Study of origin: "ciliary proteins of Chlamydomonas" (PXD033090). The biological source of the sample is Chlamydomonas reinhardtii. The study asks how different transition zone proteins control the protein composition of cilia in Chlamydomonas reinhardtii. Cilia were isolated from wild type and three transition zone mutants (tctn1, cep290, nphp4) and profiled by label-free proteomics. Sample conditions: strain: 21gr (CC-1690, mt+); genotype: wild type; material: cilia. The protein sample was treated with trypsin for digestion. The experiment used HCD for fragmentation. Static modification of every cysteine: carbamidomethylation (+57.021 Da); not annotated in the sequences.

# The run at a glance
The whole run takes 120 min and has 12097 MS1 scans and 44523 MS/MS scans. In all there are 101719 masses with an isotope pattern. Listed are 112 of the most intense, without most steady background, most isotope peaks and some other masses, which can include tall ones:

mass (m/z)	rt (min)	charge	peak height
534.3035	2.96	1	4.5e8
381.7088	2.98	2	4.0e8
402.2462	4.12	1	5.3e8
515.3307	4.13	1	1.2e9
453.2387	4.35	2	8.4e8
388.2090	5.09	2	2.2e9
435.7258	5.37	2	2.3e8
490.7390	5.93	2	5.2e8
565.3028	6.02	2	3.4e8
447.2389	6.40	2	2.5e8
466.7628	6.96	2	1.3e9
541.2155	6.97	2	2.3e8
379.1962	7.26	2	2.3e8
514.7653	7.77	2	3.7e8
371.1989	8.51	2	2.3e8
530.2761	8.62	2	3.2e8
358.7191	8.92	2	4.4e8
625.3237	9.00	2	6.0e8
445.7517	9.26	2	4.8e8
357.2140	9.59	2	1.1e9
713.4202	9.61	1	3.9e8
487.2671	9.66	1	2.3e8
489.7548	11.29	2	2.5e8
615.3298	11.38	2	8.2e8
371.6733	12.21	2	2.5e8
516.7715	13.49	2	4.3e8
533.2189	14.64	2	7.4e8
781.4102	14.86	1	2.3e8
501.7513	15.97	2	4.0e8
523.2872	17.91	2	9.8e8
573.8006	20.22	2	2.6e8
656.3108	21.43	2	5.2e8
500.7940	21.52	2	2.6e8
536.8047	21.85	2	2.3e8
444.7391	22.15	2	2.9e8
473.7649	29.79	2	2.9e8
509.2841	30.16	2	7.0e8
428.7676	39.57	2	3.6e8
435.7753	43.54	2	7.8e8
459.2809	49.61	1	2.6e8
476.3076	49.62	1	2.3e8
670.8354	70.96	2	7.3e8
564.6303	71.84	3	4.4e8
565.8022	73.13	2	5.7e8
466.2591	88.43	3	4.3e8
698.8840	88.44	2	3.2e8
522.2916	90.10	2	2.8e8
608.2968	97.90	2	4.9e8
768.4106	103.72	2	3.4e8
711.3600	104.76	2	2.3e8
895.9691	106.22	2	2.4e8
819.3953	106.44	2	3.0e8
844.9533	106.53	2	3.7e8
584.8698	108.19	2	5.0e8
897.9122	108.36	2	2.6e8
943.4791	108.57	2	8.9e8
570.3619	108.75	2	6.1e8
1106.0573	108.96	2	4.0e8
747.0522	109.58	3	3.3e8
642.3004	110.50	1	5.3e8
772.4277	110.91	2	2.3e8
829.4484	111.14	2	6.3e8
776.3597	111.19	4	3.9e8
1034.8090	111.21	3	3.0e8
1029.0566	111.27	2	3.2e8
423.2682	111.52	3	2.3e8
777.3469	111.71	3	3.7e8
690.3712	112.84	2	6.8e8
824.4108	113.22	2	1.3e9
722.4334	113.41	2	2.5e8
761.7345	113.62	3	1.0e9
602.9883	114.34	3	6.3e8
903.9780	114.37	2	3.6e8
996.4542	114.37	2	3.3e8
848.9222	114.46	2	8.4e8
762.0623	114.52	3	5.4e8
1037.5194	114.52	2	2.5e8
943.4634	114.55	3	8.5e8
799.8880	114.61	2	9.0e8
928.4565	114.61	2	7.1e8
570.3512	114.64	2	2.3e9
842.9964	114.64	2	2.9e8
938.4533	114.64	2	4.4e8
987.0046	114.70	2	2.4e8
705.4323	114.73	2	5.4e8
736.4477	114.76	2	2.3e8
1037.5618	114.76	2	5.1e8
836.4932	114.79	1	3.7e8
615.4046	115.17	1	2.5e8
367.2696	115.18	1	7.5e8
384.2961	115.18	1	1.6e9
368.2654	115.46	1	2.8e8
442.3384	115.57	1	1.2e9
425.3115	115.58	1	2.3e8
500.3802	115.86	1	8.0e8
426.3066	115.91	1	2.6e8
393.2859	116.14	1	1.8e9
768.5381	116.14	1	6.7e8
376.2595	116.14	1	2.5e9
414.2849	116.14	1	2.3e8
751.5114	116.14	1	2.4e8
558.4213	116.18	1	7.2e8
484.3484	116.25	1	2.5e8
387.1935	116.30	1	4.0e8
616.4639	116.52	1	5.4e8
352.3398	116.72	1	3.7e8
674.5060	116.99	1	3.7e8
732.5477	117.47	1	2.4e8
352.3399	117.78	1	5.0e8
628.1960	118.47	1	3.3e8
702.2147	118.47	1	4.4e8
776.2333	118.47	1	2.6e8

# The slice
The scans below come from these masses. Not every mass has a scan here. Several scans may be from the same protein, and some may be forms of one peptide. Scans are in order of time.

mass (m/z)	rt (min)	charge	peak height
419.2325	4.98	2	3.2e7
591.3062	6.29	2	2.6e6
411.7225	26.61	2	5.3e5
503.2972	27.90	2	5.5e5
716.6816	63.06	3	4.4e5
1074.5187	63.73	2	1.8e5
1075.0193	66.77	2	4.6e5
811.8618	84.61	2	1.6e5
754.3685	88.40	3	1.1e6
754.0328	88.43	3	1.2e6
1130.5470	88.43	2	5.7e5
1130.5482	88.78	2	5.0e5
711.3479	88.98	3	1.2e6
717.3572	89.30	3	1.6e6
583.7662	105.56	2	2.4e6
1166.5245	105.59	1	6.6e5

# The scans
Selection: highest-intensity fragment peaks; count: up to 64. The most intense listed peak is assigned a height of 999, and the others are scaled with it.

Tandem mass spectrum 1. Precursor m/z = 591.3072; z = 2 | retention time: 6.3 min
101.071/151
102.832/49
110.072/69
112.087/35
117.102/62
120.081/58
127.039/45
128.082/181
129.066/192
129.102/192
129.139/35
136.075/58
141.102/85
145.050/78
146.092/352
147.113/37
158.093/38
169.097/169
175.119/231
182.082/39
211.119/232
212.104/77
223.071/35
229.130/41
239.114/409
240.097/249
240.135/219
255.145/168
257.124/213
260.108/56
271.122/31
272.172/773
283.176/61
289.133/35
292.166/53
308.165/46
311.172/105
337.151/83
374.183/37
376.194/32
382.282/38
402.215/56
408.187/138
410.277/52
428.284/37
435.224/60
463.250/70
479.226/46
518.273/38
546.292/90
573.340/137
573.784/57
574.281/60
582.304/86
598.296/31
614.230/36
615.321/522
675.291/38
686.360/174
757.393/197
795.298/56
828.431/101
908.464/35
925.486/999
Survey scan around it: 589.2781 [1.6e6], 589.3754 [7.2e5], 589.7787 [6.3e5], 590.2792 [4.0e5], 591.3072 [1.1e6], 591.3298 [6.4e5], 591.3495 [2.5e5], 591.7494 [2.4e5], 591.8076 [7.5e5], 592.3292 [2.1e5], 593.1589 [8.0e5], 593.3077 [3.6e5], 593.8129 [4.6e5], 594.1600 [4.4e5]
Proposed peptides: {"QQPAAAPAAGGSR": 0.99}
Fragment matches: 101.071 (a1), 112.087 (Imm-R-NH3), 129.066 (AG internal), 141.102 (PA-CO internal), 158.093 (y1-NH3), 169.097 (PA internal), 175.119 (y1), 229.130 (a2), 239.114 (b2-H2O), 240.097 (b2-NH3), 240.135 (PAA internal), 257.124 (b2), 308.165 (y7^2), 311.172 (PAAA internal), 337.151 (b3-NH3), 376.194 (y4), 408.187 (b4-NH3), 463.250 (y11^2), 479.226 (b5-NH3), 518.273 (y6), 582.304 (precursor-H2O^2), 598.296 (y7-NH3), 615.321 (y7), 686.360 (y8), 757.393 (y9), 828.431 (y10), 908.464 (y11-NH3), 925.486 (y11)

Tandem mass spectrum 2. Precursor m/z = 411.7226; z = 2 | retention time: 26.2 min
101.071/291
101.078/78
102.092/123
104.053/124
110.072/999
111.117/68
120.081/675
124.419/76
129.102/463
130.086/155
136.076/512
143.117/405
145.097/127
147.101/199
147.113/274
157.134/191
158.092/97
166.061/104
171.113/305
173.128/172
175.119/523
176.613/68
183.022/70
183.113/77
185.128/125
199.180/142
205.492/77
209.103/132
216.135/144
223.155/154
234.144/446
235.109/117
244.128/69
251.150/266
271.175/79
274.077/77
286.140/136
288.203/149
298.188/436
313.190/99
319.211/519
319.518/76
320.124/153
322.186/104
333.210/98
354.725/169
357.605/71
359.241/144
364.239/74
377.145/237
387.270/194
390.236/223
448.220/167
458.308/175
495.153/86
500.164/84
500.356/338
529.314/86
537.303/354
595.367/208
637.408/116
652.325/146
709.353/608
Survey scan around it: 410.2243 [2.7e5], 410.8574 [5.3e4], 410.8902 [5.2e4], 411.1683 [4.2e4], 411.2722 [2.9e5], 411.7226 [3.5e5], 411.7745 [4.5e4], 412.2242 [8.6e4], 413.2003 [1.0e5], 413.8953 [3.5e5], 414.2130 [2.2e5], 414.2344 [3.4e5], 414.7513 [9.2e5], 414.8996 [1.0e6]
Proposed peptides: {"LGDFGVSK": 0.99}
Fragment matches: 120.081 (Imm-F), 129.102 (y1-H2O), 130.086 (y1-NH3), 143.117 (a2), 147.113 (y1), 171.113 (b2), 216.135 (y2-H2O), 234.144 (y2), 244.128 (GVS internal), 286.140 (b3), 320.124 (GDF internal), 333.210 (y3), 377.145 (GDFG internal), 390.236 (y4), 537.303 (y5), 652.325 (y6), 709.353 (y7)

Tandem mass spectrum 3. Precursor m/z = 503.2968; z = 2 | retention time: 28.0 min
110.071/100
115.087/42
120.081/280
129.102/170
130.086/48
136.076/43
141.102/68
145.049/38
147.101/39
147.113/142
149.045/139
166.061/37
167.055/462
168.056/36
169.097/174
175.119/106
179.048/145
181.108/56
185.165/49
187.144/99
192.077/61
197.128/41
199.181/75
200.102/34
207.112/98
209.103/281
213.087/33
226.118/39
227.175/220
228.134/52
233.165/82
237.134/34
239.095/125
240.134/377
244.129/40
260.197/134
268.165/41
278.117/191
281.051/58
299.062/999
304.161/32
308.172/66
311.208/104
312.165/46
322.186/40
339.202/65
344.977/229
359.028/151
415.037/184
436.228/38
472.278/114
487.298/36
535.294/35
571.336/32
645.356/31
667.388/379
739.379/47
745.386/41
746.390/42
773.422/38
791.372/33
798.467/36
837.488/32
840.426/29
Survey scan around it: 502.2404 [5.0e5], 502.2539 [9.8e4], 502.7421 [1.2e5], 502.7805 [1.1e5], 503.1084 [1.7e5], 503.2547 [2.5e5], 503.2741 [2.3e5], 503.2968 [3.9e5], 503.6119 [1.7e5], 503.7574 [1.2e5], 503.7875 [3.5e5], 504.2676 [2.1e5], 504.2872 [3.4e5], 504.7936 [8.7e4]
Proposed peptides: {"PAAVPAVAPGR": 0.30}
Fragment matches: 141.102 (a2), 169.097 (b2), 175.119 (y1), 240.134 (b3), 311.208 (a4), 312.165 (y3-NH3), 339.202 (b4), 667.388 (y7), 837.488 (y9)

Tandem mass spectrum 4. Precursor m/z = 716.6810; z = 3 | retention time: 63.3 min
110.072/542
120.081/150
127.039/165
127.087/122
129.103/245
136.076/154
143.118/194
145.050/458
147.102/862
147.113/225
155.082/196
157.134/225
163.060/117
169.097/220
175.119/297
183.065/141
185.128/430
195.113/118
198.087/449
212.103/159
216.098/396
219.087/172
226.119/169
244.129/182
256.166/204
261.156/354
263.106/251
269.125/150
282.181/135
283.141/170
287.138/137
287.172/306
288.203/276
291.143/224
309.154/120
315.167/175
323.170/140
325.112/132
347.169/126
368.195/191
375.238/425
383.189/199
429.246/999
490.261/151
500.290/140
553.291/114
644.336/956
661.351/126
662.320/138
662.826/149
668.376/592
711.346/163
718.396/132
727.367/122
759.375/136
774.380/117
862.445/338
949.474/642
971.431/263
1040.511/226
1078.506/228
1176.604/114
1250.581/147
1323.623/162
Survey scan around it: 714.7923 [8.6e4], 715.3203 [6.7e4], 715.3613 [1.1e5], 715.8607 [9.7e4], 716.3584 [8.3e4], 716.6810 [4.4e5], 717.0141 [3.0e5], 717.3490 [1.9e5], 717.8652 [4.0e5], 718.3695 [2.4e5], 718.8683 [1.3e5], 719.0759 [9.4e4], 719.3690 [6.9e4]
Proposed peptides: {"GSAVAMGGPPPPQAM(+15.99)DPAAPANK": 0.90}
Fragment matches: 129.103 (y1-H2O), 147.113 (y1), 198.087 (b3-H2O), 212.103 (GGP internal), 216.098 (b3), 244.129 (y2-NH3), 261.156 (y2), 283.141 (PAN internal), 287.172 (a4), 309.154 (GGPP internal), 315.167 (b4), 323.170 (PPQ internal), 368.195 (b5-H2O), 429.246 (y4), 500.290 (y5), 662.320 (y13^2), 662.826 (y13^2 13C), 668.376 (y7), 759.375 (y15^2), 1323.623 (y13)

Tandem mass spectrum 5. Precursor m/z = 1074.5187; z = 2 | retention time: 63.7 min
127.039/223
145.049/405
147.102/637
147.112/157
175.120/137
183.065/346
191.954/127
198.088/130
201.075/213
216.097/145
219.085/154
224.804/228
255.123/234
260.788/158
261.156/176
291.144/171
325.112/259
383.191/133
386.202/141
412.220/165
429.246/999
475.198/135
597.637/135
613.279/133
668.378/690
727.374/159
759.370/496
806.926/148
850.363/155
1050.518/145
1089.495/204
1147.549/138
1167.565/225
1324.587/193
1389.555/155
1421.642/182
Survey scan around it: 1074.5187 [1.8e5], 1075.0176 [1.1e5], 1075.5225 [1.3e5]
Same neutral mass as scan 4, at another charge and at about the same time. Recurring here: that scan's b3, y1, y2, y4, y7 and y15^2.
Proposed peptides: {"GSAVAMGGPPPPQAM(+15.99)DPAAPANK": 0.90}
Fragment matches: 147.112 (y1), 198.088 (b3-H2O), 216.097 (b3), 261.156 (y2), 386.202 (b5), 412.220 (y4-NH3), 429.246 (y4), 613.279 (b8-H2O), 668.378 (y7), 727.374 (y15-CH4SO^2), 759.370 (y15^2), 1147.549 (b13)

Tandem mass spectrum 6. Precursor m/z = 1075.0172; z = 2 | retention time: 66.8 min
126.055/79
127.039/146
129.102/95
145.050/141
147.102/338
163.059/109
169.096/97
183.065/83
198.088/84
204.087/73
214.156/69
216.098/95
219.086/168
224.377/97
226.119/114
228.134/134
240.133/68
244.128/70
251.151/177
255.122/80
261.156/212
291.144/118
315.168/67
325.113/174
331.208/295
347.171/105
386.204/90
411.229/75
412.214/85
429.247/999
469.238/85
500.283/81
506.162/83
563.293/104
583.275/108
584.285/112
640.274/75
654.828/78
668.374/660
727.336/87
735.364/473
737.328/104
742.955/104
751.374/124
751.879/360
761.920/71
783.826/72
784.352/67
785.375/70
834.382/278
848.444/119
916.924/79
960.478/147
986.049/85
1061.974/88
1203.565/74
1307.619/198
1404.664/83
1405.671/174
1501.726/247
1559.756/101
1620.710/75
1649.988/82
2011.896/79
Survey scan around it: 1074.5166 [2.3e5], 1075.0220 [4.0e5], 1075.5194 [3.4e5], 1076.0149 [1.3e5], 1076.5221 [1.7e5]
Proposed peptides: {"GSAVAM(+15.99)GGPPPPQAMDPAAPANK selected as M+1": 0.85}
Fragment matches: 129.102 (y1-H2O), 198.088 (b3-H2O), 216.098 (b3), 240.133 (PAA internal), 244.128 (y2-NH3), 261.156 (y2), 315.168 (b4), 386.204 (b5), 429.247 (y4), 469.238 (b6-CH4SO), 500.283 (y5), 640.274 (PPQAMD internal), 668.374 (y7), 751.374 (y15^2), 751.879 (y15^2 13C)

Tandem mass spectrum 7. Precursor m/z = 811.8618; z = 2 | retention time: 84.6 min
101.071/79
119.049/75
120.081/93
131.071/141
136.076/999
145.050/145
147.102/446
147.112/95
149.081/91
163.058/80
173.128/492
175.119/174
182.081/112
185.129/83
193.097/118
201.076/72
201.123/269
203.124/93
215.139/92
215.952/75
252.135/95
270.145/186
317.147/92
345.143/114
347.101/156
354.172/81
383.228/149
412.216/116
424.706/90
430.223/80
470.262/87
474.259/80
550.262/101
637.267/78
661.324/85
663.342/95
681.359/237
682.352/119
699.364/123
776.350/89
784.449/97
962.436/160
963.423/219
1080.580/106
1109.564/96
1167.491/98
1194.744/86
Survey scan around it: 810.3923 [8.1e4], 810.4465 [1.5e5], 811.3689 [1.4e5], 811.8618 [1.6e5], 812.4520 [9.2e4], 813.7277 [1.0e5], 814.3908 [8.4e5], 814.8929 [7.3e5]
Proposed peptides: unassigned

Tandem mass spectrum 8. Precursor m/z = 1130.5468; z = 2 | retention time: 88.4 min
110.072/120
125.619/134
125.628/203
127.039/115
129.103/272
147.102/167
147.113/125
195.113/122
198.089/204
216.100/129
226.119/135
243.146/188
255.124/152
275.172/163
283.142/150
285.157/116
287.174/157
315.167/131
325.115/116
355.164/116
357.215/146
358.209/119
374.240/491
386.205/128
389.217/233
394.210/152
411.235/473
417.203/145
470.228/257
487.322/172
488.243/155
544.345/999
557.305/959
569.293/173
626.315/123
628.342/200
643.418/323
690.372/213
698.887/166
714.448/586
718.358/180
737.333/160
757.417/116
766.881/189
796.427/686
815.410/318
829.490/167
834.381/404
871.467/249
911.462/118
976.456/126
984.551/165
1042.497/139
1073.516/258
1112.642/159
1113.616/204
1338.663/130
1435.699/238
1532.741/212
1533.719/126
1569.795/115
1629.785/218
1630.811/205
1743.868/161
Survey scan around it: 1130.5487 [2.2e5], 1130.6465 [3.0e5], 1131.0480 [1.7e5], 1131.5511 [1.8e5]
Relative to scan 5, this peptide measures about 112.06 Da heavier. Recurring here: scan 5's b3 and b5. Moved by the same mass, divided by the ion's charge: that scan's y15^2 to 815.410 (y16^2 here).
Proposed peptides: {"GSAVAMGGPPPPQAMDPAAPANKQ": 0.99}
Fragment matches: 198.089 (b3-H2O), 216.100 (b3), 275.172 (y2), 283.142 (PAN internal), 287.174 (a4), 315.167 (b4), 355.164 (DPAA internal), 358.209 (a5), 386.205 (b5), 389.217 (y3), 394.210 (PPQA internal), 411.235 (PANK internal), 557.305 (y5), 628.342 (y6), 718.358 (y14^2), 766.881 (y15^2), 796.427 (y8), 815.410 (y16^2), 911.462 (y9), 1042.497 (y10), 1338.663 (y13), 1435.699 (y14), 1532.741 (y15), 1629.785 (y16), 1743.868 (y18)

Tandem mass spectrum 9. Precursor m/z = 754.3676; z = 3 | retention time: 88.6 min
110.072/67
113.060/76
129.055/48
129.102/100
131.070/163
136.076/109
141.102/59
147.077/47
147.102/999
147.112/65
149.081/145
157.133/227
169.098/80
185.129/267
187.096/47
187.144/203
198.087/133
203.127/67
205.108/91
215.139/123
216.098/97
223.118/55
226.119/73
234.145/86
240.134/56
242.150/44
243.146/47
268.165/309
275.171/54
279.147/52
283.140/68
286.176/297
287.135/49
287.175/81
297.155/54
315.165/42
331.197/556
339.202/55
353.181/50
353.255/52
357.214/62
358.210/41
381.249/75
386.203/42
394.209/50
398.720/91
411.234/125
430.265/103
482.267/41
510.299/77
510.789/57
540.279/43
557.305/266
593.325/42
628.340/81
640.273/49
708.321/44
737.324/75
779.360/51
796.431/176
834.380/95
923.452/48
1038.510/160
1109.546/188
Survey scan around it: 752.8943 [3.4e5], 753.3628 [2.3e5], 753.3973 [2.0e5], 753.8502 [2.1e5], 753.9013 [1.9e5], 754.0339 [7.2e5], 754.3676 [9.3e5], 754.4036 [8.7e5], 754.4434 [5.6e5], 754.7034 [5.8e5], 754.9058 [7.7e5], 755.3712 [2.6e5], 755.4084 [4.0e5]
Proposed peptides: {"GSAVAMGGPPPPQAMDPAAPANKQ selected as M+1": 0.90}
Fragment matches: 147.077 (y1), 198.087 (b3-H2O), 216.098 (b3), 275.171 (y2), 297.155 (b4-H2O), 315.165 (b4), 358.210 (a5), 386.203 (b5), 398.720 (y8^2), 540.279 (y5-NH3), 557.305 (y5), 628.340 (y6), 796.431 (y8)

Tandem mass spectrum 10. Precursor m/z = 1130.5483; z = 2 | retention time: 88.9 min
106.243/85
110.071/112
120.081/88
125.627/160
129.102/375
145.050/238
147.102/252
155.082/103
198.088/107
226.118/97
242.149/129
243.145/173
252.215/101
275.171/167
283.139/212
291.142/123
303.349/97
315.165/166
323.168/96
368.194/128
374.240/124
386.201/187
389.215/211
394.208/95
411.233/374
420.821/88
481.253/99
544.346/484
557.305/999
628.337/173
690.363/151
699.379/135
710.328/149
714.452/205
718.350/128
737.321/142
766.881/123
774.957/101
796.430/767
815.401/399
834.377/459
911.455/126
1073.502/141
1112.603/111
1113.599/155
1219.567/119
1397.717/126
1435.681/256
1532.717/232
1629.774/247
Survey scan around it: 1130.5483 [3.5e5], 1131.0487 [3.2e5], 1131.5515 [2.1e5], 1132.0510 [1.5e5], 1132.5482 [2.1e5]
The same precursor as scan 8. The peaks in common include scan 8's y6, y8, y9, y14, y14^2, y15^2, y16 and y16^2.
Proposed peptides: {"GSAVAMGGPPPPQAMDPAAPANKQ": 0.99}
Fragment matches: 155.082 (GP internal), 198.088 (b3-H2O), 226.118 (PQ internal), 242.149 (AVA internal), 243.145 (NK internal), 275.171 (y2), 283.139 (PAN internal), 315.165 (b4), 323.168 (PPQ internal), 368.194 (b5-H2O), 386.201 (b5), 389.215 (y3), 394.208 (PPQA internal), 411.233 (PANK internal), 557.305 (y5), 628.337 (y6), 699.379 (y7), 710.328 (b9-H2O), 718.350 (y14^2), 766.881 (y15^2), 796.430 (y8), 815.401 (y16^2), 911.455 (y9), 1435.681 (y14), 1629.774 (y16)

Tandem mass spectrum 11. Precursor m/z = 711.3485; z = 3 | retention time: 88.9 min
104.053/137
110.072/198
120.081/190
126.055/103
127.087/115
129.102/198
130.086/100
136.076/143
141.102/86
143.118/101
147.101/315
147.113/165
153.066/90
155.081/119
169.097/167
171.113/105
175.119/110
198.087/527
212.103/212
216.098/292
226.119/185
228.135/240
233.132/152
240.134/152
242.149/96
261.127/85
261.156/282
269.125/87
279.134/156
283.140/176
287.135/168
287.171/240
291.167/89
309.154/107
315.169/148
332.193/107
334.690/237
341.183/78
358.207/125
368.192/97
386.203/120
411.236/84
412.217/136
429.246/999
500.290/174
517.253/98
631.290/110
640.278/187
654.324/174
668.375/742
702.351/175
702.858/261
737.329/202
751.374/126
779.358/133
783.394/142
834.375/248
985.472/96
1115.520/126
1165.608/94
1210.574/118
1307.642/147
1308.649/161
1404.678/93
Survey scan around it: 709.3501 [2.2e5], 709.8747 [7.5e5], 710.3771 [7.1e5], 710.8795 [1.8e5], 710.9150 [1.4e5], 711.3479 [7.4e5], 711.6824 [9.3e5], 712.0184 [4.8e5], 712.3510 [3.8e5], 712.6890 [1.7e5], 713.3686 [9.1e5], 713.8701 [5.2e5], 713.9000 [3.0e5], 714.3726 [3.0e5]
Compared with scan 4, this peptide measures about 16.00 Da lighter. Shared peaks include that scan's b3, b4, y1, y2, y4, y5 and y7. Shifted by that mass, divided by the ion's charge: scan 4's y13 to 1307.642, y13^2 to 654.324, y15^2 to 751.374.
Proposed peptides: {"GSAVAMGGPPPPQAMDPAAPANK": 0.99}
Fragment matches: 104.053 (Imm-M), 127.087 (GP-CO internal), 129.102 (y1-H2O), 130.086 (y1-NH3), 141.102 (PA-CO internal), 143.118 (AV-CO internal), 147.113 (y1), 155.081 (GP internal), 169.097 (PA internal), 171.113 (AV internal), 198.087 (b3-H2O), 212.103 (GGP internal), 216.098 (b3), 226.119 (PQ internal), 240.134 (PAA internal), 242.149 (AVA internal), 261.156 (y2), 283.140 (PAN internal), 287.171 (a4), 309.154 (GGPP internal), 315.169 (b4), 332.193 (y3), 334.690 (y7^2), 358.207 (a5), 368.192 (b5-H2O), 386.203 (b5), 411.236 (y4-H2O), 412.217 (y4-NH3), 429.246 (y4), 500.290 (y5), 517.253 (b6), 631.290 (b8), 640.278 (PPQAMD internal), 654.324 (y13^2), 668.375 (y7), 702.858 (y14^2), 751.374 (y15^2), 783.394 (y8), 985.472 (y10), 1210.574 (y12), 1307.642 (y13), 1308.649 (y13 13C), 1404.678 (y14)

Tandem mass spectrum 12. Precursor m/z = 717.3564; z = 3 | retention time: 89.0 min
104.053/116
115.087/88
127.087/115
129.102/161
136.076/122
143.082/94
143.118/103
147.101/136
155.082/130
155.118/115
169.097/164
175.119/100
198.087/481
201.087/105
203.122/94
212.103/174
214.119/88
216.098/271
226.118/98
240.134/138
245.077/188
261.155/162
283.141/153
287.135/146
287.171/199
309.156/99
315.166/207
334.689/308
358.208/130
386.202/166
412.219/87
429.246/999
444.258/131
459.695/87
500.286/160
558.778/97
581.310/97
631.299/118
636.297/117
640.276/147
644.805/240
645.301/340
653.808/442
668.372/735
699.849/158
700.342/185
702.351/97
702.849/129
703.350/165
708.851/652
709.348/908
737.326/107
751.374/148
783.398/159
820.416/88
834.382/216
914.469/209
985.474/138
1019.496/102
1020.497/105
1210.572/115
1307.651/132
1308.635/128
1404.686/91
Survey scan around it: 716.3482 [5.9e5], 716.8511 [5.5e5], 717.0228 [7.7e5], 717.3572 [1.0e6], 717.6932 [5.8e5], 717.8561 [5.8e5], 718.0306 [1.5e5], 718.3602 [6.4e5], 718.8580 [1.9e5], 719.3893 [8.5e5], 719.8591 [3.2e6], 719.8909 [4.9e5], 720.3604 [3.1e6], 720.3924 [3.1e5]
Proposed peptides: {"GSAVAM(+15.99)GGPPPPQAMDPAAPANK selected as M+2": 0.90}
Fragment matches: 104.053 (Imm-M), 129.102 (y1-H2O), 198.087 (b3-H2O), 212.103 (GGP internal), 216.098 (b3), 240.134 (PAA internal), 261.155 (y2), 283.141 (PAN internal), 287.171 (a4), 309.156 (GGPP internal), 315.166 (b4), 334.689 (y7^2), 358.208 (a5), 386.202 (b5), 412.219 (y4-NH3), 429.246 (y4), 500.286 (y5), 640.276 (PPQAMD internal), 668.372 (y7), 702.849 (y14^2), 703.350 (y14^2 13C), 751.374 (y15^2), 783.398 (y8), 985.474 (y10), 1307.651 (y13), 1404.686 (y14)

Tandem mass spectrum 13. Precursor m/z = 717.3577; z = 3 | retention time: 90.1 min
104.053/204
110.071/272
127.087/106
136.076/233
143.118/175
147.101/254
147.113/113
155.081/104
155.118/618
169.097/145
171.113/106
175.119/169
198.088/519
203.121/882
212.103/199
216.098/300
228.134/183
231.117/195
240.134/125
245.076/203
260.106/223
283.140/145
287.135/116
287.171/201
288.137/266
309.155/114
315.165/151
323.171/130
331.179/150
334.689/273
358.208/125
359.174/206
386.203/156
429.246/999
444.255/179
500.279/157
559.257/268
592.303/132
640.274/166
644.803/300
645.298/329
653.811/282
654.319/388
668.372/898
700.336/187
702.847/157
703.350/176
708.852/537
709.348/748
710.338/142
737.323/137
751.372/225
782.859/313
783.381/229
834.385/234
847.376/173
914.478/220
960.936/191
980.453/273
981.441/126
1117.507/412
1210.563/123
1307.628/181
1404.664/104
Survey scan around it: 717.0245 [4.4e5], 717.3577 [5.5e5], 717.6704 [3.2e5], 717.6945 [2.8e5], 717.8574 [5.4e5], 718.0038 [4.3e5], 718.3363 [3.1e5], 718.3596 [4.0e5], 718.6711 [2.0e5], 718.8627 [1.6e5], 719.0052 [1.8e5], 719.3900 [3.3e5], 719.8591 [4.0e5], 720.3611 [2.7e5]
Proposed peptides: {"GSAVAM(+15.99)GGPPPPQAMDPAAPANK selected as M+2": 0.90}
Fragment matches: 104.053 (Imm-M), 147.113 (y1), 198.088 (b3-H2O), 212.103 (GGP internal), 216.098 (b3), 240.134 (PAA internal), 283.140 (PAN internal), 287.171 (a4), 309.155 (GGPP internal), 315.165 (b4), 323.171 (PPQ internal), 334.689 (y7^2), 358.208 (a5), 386.203 (b5), 429.246 (y4), 500.279 (y5), 640.274 (PPQAMD internal), 654.319 (y13^2), 668.372 (y7), 702.847 (y14^2), 703.350 (y14^2 13C), 751.372 (y15^2), 1307.628 (y13)

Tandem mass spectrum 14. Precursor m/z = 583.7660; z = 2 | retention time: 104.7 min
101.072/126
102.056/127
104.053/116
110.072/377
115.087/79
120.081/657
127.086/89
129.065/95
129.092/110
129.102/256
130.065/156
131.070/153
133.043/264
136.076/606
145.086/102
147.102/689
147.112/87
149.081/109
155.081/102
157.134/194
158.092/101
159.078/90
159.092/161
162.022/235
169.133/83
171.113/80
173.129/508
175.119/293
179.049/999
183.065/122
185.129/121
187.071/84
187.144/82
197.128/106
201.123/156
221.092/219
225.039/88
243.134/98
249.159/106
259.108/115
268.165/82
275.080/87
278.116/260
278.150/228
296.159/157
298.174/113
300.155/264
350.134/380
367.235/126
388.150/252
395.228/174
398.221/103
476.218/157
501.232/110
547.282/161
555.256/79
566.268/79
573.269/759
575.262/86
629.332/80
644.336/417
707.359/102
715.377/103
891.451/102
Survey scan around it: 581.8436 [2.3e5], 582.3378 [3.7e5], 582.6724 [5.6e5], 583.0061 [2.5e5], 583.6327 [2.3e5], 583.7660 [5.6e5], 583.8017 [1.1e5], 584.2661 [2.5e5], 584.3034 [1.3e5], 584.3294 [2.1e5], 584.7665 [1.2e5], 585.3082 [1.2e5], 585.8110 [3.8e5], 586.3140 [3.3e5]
Proposed peptides: {"YGELMPPTVC": 0.99}
Fragment matches: 102.056 (Imm-E), 104.053 (Imm-M), 133.043 (Imm-C(cam)), 136.076 (Imm-Y), 179.049 (y1), 221.092 (b2), 278.116 (y2), 278.150 (PPT-H2O internal), 296.159 (PPT internal), 298.174 (PTV internal), 300.155 (GEL internal), 350.134 (b3), 395.228 (PPTV internal), 476.218 (y4), 555.256 (y5-H2O), 573.269 (y5)

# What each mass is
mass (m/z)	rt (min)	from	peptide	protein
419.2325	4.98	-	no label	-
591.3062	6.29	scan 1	QQPAAAPAAGGSR	non-specific serine/threonine protein kinase (A0A2K3E4Q7)
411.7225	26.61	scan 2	LGDFGVSK	non-specific serine/threonine protein kinase (A0A2K3E4Q7)
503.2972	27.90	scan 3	PAAVPAVAPGR (only a guess)	non-specific serine/threonine protein kinase (A0A2K3E4Q7), if the peptide is right
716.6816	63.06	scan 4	GSAVAMGGPPPPQAM(+15.99)DPAAPANK	Detergent resistant membrane protein-2 (Q1ALD6)
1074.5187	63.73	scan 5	GSAVAMGGPPPPQAM(+15.99)DPAAPANK	Detergent resistant membrane protein-2 (Q1ALD6)
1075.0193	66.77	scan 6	GSAVAM(+15.99)GGPPPPQAMDPAAPANK selected as M+1	Detergent resistant membrane protein-2 (Q1ALD6)
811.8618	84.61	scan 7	no label	-
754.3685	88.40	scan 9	GSAVAMGGPPPPQAMDPAAPANKQ selected as M+1	Detergent resistant membrane protein-2 (Q1ALD6)
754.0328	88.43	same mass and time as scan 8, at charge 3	GSAVAMGGPPPPQAMDPAAPANKQ	Detergent resistant membrane protein-2 (Q1ALD6)
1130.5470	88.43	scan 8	GSAVAMGGPPPPQAMDPAAPANKQ	Detergent resistant membrane protein-2 (Q1ALD6)
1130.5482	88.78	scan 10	GSAVAMGGPPPPQAMDPAAPANKQ	Detergent resistant membrane protein-2 (Q1ALD6)
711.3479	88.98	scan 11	GSAVAMGGPPPPQAMDPAAPANK	Detergent resistant membrane protein-2 (Q1ALD6)
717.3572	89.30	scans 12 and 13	GSAVAM(+15.99)GGPPPPQAMDPAAPANK selected as M+2	Detergent resistant membrane protein-2 (Q1ALD6)
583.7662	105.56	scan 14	YGELMPPTVC	Detergent resistant membrane protein-2 (Q1ALD6)
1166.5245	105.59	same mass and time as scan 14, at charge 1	YGELMPPTVC	Detergent resistant membrane protein-2 (Q1ALD6)

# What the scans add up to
- Scans 1 and 2: 2 peptides of non-specific serine/threonine protein kinase (CHLRE_01g001800v5, A0A2K3E4Q7). These scans cover residues 144-151 and 686-698 of its 1003 residues. Scan 3 may belong here too.
- Scans 4, 5, 6, 8, 9, 10, 11, 12, 13 and 14: 3 peptides of Detergent resistant membrane protein-2 (Q1ALD6). These scans cover residues 42-51 and 128-151 of its 151 residues.